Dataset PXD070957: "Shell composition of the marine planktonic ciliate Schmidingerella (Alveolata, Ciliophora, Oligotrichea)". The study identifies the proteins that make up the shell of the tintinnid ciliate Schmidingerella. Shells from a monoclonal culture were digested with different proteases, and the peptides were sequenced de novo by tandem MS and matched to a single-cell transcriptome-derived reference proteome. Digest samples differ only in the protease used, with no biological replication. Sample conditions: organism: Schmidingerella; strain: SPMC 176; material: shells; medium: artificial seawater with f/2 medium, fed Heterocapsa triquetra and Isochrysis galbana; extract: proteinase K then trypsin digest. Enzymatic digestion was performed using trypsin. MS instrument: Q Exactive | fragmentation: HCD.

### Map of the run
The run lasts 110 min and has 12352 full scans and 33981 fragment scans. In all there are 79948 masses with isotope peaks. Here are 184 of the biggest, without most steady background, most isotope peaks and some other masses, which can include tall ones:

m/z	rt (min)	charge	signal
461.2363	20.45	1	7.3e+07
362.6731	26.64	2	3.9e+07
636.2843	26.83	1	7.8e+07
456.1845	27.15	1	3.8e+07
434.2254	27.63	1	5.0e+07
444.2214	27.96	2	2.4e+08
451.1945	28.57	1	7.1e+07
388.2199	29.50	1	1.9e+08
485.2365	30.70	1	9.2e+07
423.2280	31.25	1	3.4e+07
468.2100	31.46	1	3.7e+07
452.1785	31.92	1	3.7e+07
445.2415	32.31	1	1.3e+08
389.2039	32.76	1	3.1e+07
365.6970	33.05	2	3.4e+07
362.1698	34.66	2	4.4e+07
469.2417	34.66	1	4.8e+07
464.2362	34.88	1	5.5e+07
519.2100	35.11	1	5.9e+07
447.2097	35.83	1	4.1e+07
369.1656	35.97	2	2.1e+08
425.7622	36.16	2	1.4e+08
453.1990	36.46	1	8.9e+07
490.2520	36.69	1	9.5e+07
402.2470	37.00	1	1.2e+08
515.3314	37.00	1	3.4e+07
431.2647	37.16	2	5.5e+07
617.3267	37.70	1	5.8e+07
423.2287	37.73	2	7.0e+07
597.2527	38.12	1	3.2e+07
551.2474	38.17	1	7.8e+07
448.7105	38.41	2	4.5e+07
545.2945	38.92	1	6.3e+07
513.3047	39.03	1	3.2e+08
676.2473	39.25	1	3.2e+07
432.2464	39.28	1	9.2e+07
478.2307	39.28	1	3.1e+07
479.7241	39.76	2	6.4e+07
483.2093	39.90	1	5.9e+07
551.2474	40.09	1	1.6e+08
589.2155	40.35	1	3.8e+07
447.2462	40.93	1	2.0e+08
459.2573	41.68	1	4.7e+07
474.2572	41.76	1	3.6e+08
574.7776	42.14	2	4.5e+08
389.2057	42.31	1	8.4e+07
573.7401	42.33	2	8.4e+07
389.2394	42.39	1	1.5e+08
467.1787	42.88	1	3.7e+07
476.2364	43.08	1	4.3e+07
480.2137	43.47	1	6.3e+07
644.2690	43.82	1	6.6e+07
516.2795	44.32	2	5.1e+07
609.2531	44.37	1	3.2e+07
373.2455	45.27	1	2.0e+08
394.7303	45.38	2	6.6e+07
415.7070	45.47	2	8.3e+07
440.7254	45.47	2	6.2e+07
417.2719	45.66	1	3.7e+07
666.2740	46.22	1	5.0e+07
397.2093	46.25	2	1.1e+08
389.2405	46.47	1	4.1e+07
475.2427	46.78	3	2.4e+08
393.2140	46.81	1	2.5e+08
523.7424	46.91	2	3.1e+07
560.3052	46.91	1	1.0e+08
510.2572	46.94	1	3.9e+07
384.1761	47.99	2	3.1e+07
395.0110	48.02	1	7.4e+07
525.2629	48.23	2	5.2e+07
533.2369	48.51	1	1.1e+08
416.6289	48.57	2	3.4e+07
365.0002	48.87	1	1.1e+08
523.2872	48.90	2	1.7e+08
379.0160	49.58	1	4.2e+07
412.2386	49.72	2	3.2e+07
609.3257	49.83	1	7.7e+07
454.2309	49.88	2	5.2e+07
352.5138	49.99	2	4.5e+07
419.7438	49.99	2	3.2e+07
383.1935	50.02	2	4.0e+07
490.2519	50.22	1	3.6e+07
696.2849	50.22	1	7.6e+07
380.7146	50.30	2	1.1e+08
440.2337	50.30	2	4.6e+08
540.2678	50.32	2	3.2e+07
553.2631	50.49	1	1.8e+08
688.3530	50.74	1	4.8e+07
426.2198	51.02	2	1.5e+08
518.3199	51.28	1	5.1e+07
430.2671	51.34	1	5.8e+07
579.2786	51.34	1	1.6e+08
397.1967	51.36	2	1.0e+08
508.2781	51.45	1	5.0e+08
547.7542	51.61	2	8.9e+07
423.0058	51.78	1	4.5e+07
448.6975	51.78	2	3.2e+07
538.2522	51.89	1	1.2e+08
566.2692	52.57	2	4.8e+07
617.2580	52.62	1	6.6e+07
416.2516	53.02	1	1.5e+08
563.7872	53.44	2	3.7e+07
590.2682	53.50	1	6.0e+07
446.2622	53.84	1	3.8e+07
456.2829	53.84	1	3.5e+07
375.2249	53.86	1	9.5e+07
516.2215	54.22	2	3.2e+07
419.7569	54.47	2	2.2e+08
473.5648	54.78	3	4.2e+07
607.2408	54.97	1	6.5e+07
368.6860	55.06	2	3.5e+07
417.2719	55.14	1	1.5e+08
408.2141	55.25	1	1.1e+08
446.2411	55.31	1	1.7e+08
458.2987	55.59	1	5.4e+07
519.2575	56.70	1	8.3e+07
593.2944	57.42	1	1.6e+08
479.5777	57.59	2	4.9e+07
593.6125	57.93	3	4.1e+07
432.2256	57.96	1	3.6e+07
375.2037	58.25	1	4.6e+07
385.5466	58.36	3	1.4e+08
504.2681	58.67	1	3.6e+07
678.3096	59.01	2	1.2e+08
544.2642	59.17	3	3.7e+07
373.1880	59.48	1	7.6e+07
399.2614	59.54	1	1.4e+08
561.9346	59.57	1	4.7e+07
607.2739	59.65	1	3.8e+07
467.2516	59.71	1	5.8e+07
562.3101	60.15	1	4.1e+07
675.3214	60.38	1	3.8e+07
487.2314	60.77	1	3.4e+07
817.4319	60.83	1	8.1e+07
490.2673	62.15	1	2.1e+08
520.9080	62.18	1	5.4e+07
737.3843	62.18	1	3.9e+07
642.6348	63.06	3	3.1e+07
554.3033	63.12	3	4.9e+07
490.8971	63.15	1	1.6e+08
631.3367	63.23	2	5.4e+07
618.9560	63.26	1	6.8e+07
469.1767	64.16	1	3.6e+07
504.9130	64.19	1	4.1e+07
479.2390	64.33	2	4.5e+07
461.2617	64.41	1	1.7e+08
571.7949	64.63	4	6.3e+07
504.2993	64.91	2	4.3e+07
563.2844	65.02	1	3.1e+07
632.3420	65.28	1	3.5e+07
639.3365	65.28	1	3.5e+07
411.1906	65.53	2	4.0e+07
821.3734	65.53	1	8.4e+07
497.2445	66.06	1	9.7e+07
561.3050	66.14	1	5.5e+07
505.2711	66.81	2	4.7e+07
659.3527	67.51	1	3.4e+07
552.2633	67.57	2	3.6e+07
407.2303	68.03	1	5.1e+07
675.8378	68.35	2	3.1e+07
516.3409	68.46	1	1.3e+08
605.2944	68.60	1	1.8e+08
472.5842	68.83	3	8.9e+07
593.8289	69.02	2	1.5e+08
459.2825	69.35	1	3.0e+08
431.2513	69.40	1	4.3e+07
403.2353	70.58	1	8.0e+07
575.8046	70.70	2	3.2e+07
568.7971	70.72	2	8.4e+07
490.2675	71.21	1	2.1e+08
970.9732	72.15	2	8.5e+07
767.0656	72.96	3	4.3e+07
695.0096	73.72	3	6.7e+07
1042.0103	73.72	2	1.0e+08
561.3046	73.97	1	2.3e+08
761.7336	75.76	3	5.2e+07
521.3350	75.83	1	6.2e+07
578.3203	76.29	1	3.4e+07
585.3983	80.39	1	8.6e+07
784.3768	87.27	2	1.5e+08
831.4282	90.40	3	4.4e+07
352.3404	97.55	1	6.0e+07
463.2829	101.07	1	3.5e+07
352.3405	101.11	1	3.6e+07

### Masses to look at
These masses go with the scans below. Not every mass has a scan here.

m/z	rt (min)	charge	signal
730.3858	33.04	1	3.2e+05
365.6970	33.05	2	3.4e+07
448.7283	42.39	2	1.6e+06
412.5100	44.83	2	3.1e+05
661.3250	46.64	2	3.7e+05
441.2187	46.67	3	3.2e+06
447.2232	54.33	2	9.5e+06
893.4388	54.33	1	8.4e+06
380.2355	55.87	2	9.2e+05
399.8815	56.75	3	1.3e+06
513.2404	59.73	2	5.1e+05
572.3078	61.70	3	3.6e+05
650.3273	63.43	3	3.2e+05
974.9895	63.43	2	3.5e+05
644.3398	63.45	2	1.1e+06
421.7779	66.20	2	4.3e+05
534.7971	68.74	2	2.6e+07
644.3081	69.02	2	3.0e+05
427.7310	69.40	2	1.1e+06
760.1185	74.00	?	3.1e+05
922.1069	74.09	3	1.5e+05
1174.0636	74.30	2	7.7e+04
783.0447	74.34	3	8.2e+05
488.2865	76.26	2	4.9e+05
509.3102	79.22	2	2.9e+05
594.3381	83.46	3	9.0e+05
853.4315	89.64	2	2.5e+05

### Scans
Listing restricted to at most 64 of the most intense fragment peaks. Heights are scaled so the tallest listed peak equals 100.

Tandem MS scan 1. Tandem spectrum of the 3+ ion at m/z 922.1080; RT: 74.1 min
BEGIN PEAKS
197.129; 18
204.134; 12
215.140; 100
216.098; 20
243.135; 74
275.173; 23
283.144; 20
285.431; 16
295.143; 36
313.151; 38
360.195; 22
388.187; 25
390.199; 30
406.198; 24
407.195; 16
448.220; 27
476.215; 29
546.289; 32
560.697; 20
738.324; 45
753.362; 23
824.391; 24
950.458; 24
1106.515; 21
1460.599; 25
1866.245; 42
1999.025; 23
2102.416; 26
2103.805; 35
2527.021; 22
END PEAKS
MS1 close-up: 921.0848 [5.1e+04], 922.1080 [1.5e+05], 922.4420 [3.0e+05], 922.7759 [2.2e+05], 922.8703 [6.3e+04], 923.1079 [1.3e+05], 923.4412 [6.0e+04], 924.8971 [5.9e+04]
Top hit: EIYFPSQYVDQAELEKYDGVDAGK (90%)
Ions assigned:
ion	m/z
y_2	204.134
a_2	215.140
internal SQ	216.098
b_2	243.135
y_3	275.173
internal PSQ-H2O	295.143
internal PSQ	313.151
b_3-H2O	388.187
y_4	390.199
b_3	406.198
internal KYD	407.195
internal PSQY	476.215
y_6	546.289
y_14-NH3^2	753.362
y_8	824.391
y_17^2	950.458
y_20^2	1106.515

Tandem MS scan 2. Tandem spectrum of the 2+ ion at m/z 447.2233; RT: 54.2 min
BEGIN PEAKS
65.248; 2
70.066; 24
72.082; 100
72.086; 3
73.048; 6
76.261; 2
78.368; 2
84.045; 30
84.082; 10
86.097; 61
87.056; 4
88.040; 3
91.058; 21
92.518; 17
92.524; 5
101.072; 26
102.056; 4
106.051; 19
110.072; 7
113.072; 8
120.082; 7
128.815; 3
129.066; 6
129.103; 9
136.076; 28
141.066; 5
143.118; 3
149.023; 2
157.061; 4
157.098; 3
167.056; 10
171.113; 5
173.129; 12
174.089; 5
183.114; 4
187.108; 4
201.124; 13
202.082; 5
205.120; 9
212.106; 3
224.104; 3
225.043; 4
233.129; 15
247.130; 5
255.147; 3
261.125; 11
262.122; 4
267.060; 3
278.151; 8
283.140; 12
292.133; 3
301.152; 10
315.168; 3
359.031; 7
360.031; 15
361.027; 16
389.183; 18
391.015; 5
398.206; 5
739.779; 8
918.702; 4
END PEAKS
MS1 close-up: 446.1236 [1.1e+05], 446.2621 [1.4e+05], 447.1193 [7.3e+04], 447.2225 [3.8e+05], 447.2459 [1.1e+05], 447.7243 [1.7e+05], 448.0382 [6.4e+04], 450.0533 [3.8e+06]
Top hit: NSVPYQVS (65%)
Ions assigned:
ion	m/z
imm P	70.066
imm V	72.082
imm Q-NH3	84.045
a_1	87.056
y_1-H2O	88.040
imm Q	101.072
y_1	106.051
imm Y	136.076
a_2	174.089
y_2-H2O	187.108
b_2	202.082
y_2	205.120
b_3-H2O	283.140
b_3	301.152
y_3-H2O	315.168
internal PYQ	389.183
b_4	398.206

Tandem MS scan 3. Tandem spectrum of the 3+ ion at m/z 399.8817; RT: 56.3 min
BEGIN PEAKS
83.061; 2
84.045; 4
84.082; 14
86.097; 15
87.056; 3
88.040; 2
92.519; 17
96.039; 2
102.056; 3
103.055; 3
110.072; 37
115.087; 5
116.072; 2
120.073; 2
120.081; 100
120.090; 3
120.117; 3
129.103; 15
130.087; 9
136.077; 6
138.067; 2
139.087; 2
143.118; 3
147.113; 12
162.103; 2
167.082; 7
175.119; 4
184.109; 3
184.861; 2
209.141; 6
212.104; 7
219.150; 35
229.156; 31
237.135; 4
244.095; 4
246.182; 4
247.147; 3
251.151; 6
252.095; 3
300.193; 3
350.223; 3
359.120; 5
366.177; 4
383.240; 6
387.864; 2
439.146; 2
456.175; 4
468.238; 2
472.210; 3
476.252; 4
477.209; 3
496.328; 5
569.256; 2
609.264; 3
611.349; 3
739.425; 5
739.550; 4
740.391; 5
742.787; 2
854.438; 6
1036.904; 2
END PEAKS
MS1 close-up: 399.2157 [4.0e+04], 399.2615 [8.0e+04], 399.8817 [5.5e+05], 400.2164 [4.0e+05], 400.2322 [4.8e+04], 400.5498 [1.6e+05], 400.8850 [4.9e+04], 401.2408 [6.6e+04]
Top hit: VFPNEDLHVK (99%)
Ions assigned:
ion	m/z
imm E-H2O	84.045
imm K-NH3	84.082
imm L/I	86.097
imm N	87.056
imm D	88.040
imm E	102.056
imm H	110.072
imm F	120.081
y_1-H2O	129.103
y_1-NH3	130.087
y_1	147.113
internal PN-CO	184.109
internal HV-CO	209.141
internal PN	212.104
a_2	219.150
y_2-NH3	229.156
internal HV	237.135
internal NE	244.095
y_2	246.182
b_2	247.147
internal LH	251.151
internal LHV	350.223
internal NED	359.120
internal DLH	366.177
y_3	383.240
internal PNED	456.175
y_8^2	476.252
y_4	496.328
internal PNEDL	569.256
y_5	611.349
y_6	740.391
y_7	854.438

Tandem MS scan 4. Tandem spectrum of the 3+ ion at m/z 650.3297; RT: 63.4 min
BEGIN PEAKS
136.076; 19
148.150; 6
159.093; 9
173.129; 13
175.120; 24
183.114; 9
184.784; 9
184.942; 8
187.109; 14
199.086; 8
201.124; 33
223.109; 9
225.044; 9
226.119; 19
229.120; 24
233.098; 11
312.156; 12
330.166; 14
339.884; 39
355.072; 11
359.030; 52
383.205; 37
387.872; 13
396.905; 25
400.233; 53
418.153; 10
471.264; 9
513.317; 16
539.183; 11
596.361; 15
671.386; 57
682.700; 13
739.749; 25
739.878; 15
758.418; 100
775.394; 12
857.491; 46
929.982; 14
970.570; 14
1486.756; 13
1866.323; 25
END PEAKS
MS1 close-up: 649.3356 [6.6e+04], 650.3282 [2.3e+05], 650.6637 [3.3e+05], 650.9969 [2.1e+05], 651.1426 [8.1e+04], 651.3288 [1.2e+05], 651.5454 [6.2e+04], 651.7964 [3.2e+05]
Top hit: VETMSTNDTIVSGTLPQR (99%)
Ions assigned:
ion	m/z
y_1	175.120
internal VS	187.109
a_2	201.124
internal PQ	226.119
b_2	229.120
internal TM	233.098
b_3-H2O	312.156
b_3	330.166
y_3-NH3	383.205
y_3	400.233
y_4	513.317
y_5-H2O	596.361
y_6	671.386
y_7	758.418
y_8	857.491
y_9	970.570

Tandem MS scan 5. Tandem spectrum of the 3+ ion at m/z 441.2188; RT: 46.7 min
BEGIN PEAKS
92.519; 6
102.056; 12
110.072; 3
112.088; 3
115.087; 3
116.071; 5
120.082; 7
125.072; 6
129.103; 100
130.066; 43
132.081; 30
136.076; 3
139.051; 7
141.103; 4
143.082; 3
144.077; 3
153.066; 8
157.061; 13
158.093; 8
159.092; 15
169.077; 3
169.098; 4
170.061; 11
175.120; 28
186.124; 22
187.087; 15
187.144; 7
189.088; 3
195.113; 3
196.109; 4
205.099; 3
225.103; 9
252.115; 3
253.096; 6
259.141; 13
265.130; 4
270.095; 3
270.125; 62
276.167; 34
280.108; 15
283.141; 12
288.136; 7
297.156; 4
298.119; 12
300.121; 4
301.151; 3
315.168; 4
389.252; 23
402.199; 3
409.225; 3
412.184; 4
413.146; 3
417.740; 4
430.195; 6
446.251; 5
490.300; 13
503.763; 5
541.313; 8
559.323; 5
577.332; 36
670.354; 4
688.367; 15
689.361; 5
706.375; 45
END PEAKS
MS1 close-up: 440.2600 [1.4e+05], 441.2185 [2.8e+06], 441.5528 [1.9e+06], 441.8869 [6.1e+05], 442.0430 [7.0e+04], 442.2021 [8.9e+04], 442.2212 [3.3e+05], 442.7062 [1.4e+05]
Top hit: EWDGKESTITR (99%)
Ions assigned:
ion	m/z
a_1	102.056
imm R-NH3	112.088
y_1-NH3	158.093
imm W	159.092
y_1	175.120
y_3-H2O^2	186.124
internal ST	189.088
y_2-NH3	259.141
y_2	276.167
a_2	288.136
internal GKE-H2O	297.156
b_2-H2O	298.119
internal DGK	301.151
internal GKE	315.168
y_3	389.252
internal GKES	402.199
y_7-NH3^2	409.225
b_3-H2O	413.146
y_7^2	417.740
internal DGKE	430.195
y_8^2	446.251
y_4	490.300
y_9^2	503.763
y_5-H2O	559.323
y_5	577.332
y_6-H2O	688.367
y_6	706.375

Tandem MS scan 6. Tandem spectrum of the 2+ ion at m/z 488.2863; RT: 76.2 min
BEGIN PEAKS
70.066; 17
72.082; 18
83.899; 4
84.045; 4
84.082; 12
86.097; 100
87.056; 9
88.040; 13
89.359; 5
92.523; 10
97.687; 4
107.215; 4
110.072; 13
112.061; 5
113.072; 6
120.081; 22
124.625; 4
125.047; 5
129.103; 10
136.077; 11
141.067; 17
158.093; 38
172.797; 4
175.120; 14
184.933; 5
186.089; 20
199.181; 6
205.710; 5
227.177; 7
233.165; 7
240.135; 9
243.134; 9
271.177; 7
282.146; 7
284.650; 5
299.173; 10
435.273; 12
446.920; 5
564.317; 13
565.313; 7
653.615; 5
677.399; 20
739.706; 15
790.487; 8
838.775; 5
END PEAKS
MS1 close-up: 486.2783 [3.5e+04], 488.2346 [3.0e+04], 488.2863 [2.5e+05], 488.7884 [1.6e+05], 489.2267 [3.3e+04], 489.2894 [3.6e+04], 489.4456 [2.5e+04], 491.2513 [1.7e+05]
Top hit: NALIEFIR (99%)
Ions assigned:
ion	m/z
imm E-H2O	84.045
imm L/I	86.097
a_1	87.056
imm F	120.081
a_2	158.093
y_1	175.120
b_2	186.089
internal LI-CO	199.181
internal LI	227.177
internal IE	243.134
a_3	271.177
b_3-NH3	282.146
b_3	299.173
y_3	435.273
y_4	564.317
y_5	677.399
y_6	790.487

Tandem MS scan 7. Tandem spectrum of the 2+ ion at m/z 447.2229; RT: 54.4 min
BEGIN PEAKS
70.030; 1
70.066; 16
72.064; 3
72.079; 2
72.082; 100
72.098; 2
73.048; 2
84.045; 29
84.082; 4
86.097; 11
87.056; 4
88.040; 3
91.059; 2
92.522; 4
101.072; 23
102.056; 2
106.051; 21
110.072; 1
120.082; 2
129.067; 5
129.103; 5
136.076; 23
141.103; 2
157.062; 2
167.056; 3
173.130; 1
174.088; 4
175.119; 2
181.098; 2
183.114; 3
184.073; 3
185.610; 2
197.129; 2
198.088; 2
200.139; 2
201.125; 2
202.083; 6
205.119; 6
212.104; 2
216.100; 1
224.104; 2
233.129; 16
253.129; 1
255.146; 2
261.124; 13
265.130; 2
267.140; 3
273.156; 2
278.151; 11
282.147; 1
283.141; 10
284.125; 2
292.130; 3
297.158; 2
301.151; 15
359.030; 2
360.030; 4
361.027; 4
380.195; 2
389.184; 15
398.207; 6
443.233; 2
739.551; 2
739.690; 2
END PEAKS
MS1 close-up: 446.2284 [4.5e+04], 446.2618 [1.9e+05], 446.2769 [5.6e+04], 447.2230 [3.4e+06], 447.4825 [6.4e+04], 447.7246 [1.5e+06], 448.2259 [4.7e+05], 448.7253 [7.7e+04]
Top hit: NSVPYQVS (95%)
Ions assigned:
ion	m/z
imm P	70.066
imm V	72.082
imm Q-NH3	84.045
a_1	87.056
y_1-H2O	88.040
imm Q	101.072
y_1	106.051
imm Y	136.076
a_2	174.088
b_2-H2O	184.073
internal VP	197.129
b_2	202.083
y_2	205.119
internal PY-CO	233.129
internal PY	261.124
a_3	273.156
b_3-H2O	283.141
b_3-NH3	284.125
internal YQ	292.130
b_3	301.151
b_4-H2O	380.195
internal PYQ	389.184
b_4	398.207

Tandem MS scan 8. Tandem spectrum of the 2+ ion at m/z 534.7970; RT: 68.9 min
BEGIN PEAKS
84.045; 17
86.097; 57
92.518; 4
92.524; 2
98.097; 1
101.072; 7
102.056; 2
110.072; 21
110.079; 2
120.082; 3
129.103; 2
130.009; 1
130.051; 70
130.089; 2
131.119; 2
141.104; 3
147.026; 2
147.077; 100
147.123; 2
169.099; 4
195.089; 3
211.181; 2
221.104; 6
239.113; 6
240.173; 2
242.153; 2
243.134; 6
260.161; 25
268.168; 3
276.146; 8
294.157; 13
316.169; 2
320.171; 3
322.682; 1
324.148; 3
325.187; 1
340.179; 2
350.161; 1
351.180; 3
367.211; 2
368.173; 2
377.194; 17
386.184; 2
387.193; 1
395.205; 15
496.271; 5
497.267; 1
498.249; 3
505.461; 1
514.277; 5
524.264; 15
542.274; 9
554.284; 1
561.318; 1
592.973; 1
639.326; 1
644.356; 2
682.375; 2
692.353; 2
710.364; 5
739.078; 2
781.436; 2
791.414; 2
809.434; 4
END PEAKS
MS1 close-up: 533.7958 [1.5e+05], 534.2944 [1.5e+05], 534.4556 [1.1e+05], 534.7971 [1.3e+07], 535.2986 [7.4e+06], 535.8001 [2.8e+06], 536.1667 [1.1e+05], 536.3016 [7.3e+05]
Top hit: ERKTFFLQ (60%)
Ions assigned:
ion	m/z
imm E-H2O	84.045
imm L/I	86.097
imm Q	101.072
a_1	102.056
imm F	120.082
y_1-NH3	130.051
y_1	147.077
y_2-NH3	243.134
y_2	260.161
b_5-H2O^2	322.682
b_5-H2O	644.356
a_6	781.436
b_6-H2O	791.414
b_6	809.434

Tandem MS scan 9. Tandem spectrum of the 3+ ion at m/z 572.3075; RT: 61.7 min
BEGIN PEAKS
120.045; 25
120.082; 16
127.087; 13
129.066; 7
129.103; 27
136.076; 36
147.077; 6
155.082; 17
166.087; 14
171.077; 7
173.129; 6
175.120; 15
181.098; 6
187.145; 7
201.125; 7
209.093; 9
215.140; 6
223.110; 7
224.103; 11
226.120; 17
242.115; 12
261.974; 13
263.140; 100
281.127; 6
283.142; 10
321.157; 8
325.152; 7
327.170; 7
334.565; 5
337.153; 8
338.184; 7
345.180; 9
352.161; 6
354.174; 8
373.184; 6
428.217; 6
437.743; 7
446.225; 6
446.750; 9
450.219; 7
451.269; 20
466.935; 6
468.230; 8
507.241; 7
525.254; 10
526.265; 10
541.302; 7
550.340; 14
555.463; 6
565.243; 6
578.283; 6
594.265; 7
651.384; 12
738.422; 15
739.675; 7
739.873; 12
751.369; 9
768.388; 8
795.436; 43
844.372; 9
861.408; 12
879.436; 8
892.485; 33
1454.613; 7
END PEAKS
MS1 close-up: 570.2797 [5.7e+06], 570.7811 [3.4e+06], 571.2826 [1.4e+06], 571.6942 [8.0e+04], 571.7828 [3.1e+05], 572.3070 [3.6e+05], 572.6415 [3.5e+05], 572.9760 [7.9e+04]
Top hit: TDKTIYTPGSTVLYR (99%)
Ions assigned:
ion	m/z
imm Y	136.076
y_1	175.120
internal PGS-H2O	224.103
internal PGS	242.115
y_2-NH3	321.157
b_3-H2O	327.170
y_2	338.184
b_3	345.180
b_4-H2O	428.217
y_8-H2O^2	437.743
b_4	446.225
y_8^2	446.750
y_3	451.269
b_5-H2O	541.302
y_4	550.340
y_5	651.384
y_6	738.422
y_7	795.436
y_8	892.485

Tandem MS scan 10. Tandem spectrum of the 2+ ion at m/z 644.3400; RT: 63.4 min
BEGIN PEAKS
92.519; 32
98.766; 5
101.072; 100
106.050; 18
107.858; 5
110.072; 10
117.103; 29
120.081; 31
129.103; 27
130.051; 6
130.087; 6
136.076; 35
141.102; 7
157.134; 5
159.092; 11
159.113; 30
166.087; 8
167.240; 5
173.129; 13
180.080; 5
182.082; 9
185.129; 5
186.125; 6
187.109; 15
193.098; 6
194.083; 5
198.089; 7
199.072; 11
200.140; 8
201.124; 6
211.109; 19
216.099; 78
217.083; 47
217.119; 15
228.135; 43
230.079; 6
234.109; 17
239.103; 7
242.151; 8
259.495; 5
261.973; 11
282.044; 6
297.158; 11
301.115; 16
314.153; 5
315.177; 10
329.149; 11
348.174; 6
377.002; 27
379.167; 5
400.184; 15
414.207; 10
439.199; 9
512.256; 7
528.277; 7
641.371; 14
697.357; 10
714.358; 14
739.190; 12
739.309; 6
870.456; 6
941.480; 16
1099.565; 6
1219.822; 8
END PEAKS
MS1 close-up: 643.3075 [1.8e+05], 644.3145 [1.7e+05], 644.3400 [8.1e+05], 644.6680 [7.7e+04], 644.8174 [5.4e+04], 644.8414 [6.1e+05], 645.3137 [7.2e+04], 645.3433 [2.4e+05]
Top hit: VQWKVDNALQS (99%)
Ions assigned:
ion	m/z
imm Q	101.072
y_1	106.050
imm W	159.092
a_2	200.140
b_2-NH3	211.109
y_2-H2O	216.099
y_2-NH3	217.083
b_2	228.135
y_2	234.109
internal DNA	301.115
internal VDN	329.149
internal VDNA	400.184
b_3	414.207
b_5	641.371
b_7	870.456
b_8	941.480

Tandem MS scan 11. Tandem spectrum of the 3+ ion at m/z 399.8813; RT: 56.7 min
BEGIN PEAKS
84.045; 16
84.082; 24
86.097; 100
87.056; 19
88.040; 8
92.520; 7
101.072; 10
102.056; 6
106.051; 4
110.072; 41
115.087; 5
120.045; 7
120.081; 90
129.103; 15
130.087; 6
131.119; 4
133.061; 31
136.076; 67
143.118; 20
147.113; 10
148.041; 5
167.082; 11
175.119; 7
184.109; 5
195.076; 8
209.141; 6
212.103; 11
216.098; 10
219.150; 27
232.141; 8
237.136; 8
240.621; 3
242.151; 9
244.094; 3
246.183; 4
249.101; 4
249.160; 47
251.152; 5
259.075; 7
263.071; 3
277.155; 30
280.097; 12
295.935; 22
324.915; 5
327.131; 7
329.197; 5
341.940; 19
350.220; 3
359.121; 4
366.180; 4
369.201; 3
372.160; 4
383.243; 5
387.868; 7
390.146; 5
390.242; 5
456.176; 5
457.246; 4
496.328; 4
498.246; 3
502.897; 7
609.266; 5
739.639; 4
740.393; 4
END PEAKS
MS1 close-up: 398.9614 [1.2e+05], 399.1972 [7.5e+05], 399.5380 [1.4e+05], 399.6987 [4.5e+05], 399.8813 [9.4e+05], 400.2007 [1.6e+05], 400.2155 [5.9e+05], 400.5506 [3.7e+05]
Same precursor as scan 3 and at about the same time. The peaks in common include that scan's y_1, y_2, y_3, y_4 and y_6.
Top hit: VFPNEDLHVK (70%)
Ions assigned:
ion	m/z
imm E-H2O	84.045
imm K-NH3	84.082
imm L/I	86.097
imm N	87.056
imm D	88.040
imm E	102.056
imm H	110.072
imm F	120.081
y_1-H2O	129.103
y_1-NH3	130.087
y_1	147.113
a_2	219.150
y_2	246.183
internal LHV	350.220
internal NED	359.121
internal DLH	366.180
y_3	383.243
internal PNED	456.176
y_4	496.328
y_6	740.393

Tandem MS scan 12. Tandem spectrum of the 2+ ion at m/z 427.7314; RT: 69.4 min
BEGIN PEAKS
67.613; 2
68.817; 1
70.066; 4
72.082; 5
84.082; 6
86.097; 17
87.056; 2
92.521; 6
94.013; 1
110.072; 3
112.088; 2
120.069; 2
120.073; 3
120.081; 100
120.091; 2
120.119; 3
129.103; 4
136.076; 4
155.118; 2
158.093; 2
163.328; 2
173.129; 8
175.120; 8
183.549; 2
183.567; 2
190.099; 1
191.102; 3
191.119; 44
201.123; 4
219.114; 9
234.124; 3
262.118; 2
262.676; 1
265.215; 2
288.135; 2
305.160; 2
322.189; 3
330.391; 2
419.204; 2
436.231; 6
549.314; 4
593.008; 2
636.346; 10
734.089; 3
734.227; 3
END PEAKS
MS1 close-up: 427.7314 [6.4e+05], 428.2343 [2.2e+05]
Top hit: AFSINFR (99%)
Ions assigned:
ion	m/z
imm L/I	86.097
imm N	87.056
imm R-NH3	112.088
imm F	120.081
y_1-NH3	158.093
internal SI-CO	173.129
y_1	175.120
a_2	191.119
internal SI	201.123
b_2	219.114
internal NF-CO	234.124
internal NF	262.118
b_3-H2O	288.135
y_2-NH3	305.160
y_2	322.189
y_3-NH3	419.204
y_3	436.231
y_4	549.314
y_5	636.346

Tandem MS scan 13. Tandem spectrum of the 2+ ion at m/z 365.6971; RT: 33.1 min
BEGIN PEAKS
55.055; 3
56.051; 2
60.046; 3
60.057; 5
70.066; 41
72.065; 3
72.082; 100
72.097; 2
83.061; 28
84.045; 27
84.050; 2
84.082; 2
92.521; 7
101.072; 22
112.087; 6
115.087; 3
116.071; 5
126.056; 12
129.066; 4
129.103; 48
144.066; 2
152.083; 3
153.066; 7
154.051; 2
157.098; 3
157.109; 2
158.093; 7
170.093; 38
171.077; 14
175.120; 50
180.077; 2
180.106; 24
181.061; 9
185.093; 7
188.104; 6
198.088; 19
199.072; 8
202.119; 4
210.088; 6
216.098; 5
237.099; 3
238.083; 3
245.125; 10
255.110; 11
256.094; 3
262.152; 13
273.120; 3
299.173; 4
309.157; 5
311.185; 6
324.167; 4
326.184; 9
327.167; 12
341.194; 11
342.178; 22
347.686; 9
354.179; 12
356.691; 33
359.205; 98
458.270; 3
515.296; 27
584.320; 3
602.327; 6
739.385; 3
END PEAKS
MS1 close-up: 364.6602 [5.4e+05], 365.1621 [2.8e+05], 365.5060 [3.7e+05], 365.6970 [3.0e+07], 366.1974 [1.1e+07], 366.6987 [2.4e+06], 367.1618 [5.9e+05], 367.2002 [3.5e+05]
Top hit: QSGVPSR (99%)
Ions assigned:
ion	m/z
imm S	60.046
imm P	70.066
imm V	72.082
imm Q-NH3	84.045
a_1	101.072
imm R-NH3	112.087
internal GV-CO	129.103
internal GV	157.098
y_1-H2O	157.109
y_1-NH3	158.093
y_1	175.120
internal PS	185.093
a_2	188.104
b_2-H2O	198.088
b_2-NH3	199.072
b_2	216.098
a_3	245.125
b_3-H2O	255.110
b_3-NH3	256.094
y_2	262.152
b_3	273.120
y_3-H2O	341.194
y_3-NH3	342.178
b_4-H2O	354.179
parent-H2O^2	356.691
y_3	359.205
y_4	458.270
y_5	515.296
y_6-H2O	584.320
y_6	602.327

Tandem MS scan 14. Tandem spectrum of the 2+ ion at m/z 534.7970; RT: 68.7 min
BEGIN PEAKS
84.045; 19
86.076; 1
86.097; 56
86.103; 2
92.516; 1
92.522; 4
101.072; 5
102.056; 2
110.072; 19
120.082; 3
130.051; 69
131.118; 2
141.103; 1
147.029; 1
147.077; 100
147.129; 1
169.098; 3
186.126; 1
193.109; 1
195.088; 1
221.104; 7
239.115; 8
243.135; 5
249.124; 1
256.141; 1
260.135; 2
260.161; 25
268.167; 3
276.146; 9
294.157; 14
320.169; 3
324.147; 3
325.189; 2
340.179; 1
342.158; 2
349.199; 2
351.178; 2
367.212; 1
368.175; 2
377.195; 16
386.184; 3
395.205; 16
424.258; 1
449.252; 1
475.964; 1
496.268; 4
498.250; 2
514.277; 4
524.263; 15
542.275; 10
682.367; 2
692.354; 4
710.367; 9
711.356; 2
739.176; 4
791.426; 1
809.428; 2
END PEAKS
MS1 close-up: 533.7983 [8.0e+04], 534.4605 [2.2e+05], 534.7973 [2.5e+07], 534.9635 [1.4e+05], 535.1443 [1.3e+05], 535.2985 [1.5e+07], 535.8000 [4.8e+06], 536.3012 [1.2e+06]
Top hit: ERKTFFLQ (60%)
Ions assigned:
ion	m/z
imm E-H2O	84.045
imm L/I	86.097
imm Q	101.072
a_1	102.056
imm F	120.082
y_1-NH3	130.051
y_1	147.077
y_2-NH3	243.135
internal TF	249.124
y_2	260.161
b_6-H2O	791.426
b_6	809.428

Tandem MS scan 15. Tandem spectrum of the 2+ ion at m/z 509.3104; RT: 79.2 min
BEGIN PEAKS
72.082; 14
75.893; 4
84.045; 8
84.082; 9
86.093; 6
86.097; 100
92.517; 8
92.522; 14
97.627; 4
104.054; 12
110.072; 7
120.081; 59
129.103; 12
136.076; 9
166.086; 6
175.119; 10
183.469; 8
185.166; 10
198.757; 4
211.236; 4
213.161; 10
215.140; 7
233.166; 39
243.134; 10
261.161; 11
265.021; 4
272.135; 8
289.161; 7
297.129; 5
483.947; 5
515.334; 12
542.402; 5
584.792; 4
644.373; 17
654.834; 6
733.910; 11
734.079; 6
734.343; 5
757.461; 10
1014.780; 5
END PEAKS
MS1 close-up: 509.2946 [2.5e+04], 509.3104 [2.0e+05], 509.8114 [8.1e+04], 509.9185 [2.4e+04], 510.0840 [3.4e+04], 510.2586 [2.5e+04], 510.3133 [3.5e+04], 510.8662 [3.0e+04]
Top hit: LFIEILNR (99%)
Ions assigned:
ion	m/z
imm E-H2O	84.045
imm L/I	86.097
imm F	120.081
y_1	175.119
internal IE-CO	215.140
a_2	233.166
internal IE	243.134
b_2	261.161
y_2-NH3	272.135
y_2	289.161
y_4	515.334
y_5	644.373
y_6	757.461

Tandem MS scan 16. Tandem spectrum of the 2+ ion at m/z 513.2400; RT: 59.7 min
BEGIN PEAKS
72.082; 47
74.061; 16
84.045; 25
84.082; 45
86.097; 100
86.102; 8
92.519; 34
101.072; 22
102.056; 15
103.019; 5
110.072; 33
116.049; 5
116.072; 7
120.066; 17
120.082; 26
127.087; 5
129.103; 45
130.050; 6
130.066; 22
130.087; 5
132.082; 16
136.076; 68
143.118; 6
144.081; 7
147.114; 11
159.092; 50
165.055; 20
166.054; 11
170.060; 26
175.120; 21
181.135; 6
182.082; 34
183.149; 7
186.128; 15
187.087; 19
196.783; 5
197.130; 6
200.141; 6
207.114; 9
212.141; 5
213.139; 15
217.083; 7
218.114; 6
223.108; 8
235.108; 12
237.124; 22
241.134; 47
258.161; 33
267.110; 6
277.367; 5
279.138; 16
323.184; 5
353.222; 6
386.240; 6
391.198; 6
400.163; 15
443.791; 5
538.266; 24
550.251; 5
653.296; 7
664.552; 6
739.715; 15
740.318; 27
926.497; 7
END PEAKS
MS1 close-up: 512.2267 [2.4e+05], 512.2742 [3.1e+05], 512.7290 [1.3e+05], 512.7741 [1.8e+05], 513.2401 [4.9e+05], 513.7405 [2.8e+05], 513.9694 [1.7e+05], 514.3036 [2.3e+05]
Top hit: WVSDFSER (90%)
Ions assigned:
ion	m/z
imm V	72.082
imm E-H2O	84.045
imm E	102.056
imm F	120.082
imm W	159.092
y_1	175.120
a_2	258.161
y_3	391.198
y_4	538.266
y_5	653.296
y_6	740.318

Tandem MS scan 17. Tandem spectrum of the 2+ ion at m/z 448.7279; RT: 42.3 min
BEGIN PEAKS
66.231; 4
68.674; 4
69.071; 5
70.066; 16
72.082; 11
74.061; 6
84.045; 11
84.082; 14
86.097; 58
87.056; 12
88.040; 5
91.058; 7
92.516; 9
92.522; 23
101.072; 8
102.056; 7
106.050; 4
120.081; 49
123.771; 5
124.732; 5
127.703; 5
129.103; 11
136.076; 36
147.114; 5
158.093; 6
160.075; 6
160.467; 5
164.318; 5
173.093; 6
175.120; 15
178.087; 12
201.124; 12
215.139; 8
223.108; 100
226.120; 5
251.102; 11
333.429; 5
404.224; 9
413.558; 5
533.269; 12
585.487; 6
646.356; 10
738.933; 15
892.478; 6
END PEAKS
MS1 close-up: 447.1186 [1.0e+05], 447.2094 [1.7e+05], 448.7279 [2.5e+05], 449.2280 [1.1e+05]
Top hit: SYIEQTR (65%)
Ions assigned:
ion	m/z
imm T	74.061
imm E-H2O	84.045
imm L/I	86.097
imm Q	101.072
imm E	102.056
imm Y	136.076
y_1-NH3	158.093
y_1	175.120
a_2	223.108
b_2	251.102
y_3	404.224
y_4	533.269
y_5	646.356

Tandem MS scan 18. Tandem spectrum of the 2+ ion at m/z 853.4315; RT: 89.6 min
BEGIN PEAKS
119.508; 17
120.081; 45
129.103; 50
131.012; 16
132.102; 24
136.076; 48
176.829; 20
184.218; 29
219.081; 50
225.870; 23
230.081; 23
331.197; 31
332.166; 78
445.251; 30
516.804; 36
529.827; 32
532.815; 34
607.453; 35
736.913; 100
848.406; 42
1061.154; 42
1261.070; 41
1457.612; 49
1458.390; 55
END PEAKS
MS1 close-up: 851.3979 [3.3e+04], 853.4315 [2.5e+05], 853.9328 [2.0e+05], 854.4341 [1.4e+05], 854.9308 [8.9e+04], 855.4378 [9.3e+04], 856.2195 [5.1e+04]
Top hit: M[Oxidation]ALIQMGSVEEAVQAL (90%)
Ions assigned:
ion	m/z
y_1	132.102
b_2	219.081
y_3	331.197
b_3	332.166
b_4	445.251
b_8	848.406

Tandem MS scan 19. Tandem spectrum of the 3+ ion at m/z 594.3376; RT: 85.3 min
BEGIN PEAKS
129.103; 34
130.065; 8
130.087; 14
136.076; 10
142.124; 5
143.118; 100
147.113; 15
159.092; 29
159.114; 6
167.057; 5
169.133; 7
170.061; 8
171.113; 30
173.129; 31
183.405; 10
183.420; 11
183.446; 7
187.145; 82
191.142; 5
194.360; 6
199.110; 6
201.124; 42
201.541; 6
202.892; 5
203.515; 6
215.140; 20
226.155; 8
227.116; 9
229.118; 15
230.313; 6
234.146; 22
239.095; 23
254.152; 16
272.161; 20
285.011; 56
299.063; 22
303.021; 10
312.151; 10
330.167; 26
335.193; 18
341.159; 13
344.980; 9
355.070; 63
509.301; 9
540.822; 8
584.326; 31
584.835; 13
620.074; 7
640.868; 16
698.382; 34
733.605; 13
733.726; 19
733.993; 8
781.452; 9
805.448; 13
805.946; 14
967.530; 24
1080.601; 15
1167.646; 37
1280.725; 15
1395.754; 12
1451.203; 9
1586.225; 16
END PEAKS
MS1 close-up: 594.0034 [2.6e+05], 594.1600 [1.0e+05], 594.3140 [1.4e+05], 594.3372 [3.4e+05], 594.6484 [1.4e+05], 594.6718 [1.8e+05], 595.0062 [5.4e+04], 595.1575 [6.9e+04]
Top hit: TVALLDSAEKLHVIDR selected as M+1 (40%); or TIPKSKENGHIQSTIK (10%)
More than one sequence is compatible with the scan.
Ions assigned, taking the likeliest candidate:
ion	m/z
a_2	173.129
b_2	201.124
b_3-H2O	254.152
b_3	272.161
y_10^2	584.326
y_12^2	698.382
y_9	1080.601
y_10	1167.646
y_12	1395.754

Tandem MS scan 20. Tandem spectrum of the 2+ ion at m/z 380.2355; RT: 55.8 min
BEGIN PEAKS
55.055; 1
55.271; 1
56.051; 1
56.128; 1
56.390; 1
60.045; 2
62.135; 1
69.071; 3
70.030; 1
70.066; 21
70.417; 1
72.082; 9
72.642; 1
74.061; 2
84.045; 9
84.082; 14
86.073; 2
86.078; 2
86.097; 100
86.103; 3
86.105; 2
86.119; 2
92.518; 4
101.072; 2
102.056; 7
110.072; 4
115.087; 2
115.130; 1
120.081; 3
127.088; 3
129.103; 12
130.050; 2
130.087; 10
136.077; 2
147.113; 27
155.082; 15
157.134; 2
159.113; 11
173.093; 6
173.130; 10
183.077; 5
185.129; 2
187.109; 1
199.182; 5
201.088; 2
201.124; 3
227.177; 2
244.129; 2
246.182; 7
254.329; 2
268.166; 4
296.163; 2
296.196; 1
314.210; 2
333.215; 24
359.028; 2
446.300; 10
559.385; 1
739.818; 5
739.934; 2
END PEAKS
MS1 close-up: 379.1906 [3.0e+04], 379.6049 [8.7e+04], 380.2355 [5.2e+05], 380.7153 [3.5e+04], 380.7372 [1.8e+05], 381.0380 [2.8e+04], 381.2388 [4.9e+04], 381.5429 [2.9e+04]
Top hit: EAIISVK (99%)
Ions assigned:
ion	m/z
imm S	60.045
imm V	72.082
imm E-H2O	84.045
imm K-NH3	84.082
imm L/I	86.097
a_1	102.056
y_1-H2O	129.103
y_1-NH3	130.087
y_1	147.113
internal AI-CO	157.134
internal SV-CO	159.113
a_2	173.093
internal IS-CO	173.130
b_2-H2O	183.077
internal AI	185.129
internal SV	187.109
internal II-CO	199.182
b_2	201.088
internal IS	201.124
internal II	227.177
y_2	246.182
b_3-H2O	296.163
internal IIS-H2O	296.196
internal IIS	314.210
y_3	333.215
y_4	446.300
y_5	559.385

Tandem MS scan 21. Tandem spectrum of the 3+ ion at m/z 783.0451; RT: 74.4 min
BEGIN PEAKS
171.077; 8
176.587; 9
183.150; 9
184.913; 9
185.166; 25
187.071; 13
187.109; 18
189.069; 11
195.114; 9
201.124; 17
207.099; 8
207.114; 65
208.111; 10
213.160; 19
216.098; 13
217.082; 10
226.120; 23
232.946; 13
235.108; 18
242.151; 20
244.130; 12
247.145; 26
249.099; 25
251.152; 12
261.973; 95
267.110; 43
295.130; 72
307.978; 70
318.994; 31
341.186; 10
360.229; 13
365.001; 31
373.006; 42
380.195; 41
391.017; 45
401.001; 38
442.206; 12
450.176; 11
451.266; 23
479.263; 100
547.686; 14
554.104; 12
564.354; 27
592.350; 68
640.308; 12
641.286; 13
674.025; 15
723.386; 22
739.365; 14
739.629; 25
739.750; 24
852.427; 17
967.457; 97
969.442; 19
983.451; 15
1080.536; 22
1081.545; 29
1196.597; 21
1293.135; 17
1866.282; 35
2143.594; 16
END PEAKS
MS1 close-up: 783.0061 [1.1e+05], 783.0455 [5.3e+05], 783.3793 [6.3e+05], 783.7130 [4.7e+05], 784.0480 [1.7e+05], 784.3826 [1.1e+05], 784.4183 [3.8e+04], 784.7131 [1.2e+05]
Top hit: VIEHIMEDLDTNADKQLSFE (90%)
Ions assigned:
ion	m/z
a_2	185.166
b_2	213.160
y_2	295.130
internal IEH	380.195
a_4	451.266
b_4	479.263
a_5	564.354
b_5	592.350
b_6	723.386
b_7	852.427
b_8	967.457
b_9	1080.536
b_9+i	1081.545

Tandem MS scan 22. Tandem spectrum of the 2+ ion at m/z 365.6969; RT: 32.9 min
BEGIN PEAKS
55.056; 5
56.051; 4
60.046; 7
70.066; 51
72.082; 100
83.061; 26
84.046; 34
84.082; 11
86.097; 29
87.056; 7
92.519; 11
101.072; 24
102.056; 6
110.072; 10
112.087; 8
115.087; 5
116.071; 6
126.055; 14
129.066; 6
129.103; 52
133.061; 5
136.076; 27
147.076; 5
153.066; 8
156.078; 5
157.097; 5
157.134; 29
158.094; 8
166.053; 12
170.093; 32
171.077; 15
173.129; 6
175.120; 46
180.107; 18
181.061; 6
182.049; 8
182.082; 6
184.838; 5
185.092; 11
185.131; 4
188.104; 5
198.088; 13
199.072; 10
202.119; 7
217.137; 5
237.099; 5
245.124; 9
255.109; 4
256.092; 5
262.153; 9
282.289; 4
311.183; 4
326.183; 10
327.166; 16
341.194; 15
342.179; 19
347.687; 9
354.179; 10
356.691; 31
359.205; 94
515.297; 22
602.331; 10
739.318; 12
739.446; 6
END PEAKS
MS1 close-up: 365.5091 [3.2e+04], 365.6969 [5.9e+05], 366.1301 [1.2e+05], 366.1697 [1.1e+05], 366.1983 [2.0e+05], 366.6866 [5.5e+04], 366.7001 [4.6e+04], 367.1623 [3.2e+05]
The same precursor as scan 13 and at about the same time. The peaks in common include that scan's y_1, y_2, y_3, y_5 and y_6.
Top hit: QSGVPSR (99%)
Ions assigned:
ion	m/z
imm S	60.046
imm P	70.066
imm V	72.082
imm Q-NH3	84.046
a_1	101.072
imm R-NH3	112.087
internal GV-CO	129.103
internal GV	157.097
y_1-NH3	158.094
y_1	175.120
internal PS	185.092
a_2	188.104
b_2-H2O	198.088
b_2-NH3	199.072
a_3	245.124
b_3-H2O	255.109
b_3-NH3	256.092
y_2	262.153
y_3-H2O	341.194
y_3-NH3	342.179
b_4-H2O	354.179
parent-H2O^2	356.691
y_3	359.205
y_5	515.297
y_6	602.331

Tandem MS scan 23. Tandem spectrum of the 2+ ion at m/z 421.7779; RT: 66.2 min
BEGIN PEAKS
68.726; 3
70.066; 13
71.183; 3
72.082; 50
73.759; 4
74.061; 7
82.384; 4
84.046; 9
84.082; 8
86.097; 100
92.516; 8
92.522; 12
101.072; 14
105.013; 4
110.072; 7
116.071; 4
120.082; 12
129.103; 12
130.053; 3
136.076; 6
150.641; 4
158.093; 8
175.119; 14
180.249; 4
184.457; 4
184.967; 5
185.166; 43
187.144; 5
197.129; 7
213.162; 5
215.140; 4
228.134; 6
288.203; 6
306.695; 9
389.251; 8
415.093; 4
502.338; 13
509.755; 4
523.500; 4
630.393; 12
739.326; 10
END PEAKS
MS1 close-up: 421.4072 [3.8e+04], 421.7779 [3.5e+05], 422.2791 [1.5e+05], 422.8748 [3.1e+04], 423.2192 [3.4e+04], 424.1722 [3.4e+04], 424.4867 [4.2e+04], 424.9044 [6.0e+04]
Top hit: LVQLTLR (95%)
Ions assigned:
ion	m/z
imm V	72.082
imm T	74.061
imm Q-NH3	84.046
imm L/I	86.097
imm Q	101.072
y_1-NH3	158.093
y_1	175.119
a_2	185.166
internal LT-CO	187.144
internal LT-H2O	197.129
b_2	213.162
internal LT	215.140
internal VQ	228.134
y_2	288.203
y_5-H2O^2	306.695
y_3	389.251
y_4	502.338
y_5	630.393

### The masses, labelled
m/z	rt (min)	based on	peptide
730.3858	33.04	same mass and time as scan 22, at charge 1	QSGVPSR
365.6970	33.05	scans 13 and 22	QSGVPSR
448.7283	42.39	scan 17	SYIEQTR (uncertain)
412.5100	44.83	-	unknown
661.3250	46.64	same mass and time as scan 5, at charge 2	EWDGKESTITR
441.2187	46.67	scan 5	EWDGKESTITR
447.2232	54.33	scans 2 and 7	NSVPYQVS
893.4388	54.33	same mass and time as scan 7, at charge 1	NSVPYQVS
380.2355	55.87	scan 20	EAIISVK
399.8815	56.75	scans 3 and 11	VFPNEDLHVK
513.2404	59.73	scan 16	WVSDFSER
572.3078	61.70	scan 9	TDKTIYTPGSTVLYR
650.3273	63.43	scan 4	VETMSTNDTIVSGTLPQR
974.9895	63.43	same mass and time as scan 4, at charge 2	VETMSTNDTIVSGTLPQR
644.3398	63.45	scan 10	VQWKVDNALQS
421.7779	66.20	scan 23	LVQLTLR
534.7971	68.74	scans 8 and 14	ERKTFFLQ (uncertain)
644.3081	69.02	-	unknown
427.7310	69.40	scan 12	AFSINFR
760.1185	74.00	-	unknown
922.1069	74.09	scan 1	EIYFPSQYVDQAELEKYDGVDAGK
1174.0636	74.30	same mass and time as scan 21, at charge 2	VIEHIMEDLDTNADKQLSFE
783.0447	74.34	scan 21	VIEHIMEDLDTNADKQLSFE
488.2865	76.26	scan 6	NALIEFIR
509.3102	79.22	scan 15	LFIEILNR
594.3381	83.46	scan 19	TVALLDSAEKLHVIDR selected as M+1 (only a guess)
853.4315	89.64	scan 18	M[Oxidation]ALIQMGSVEEAVQAL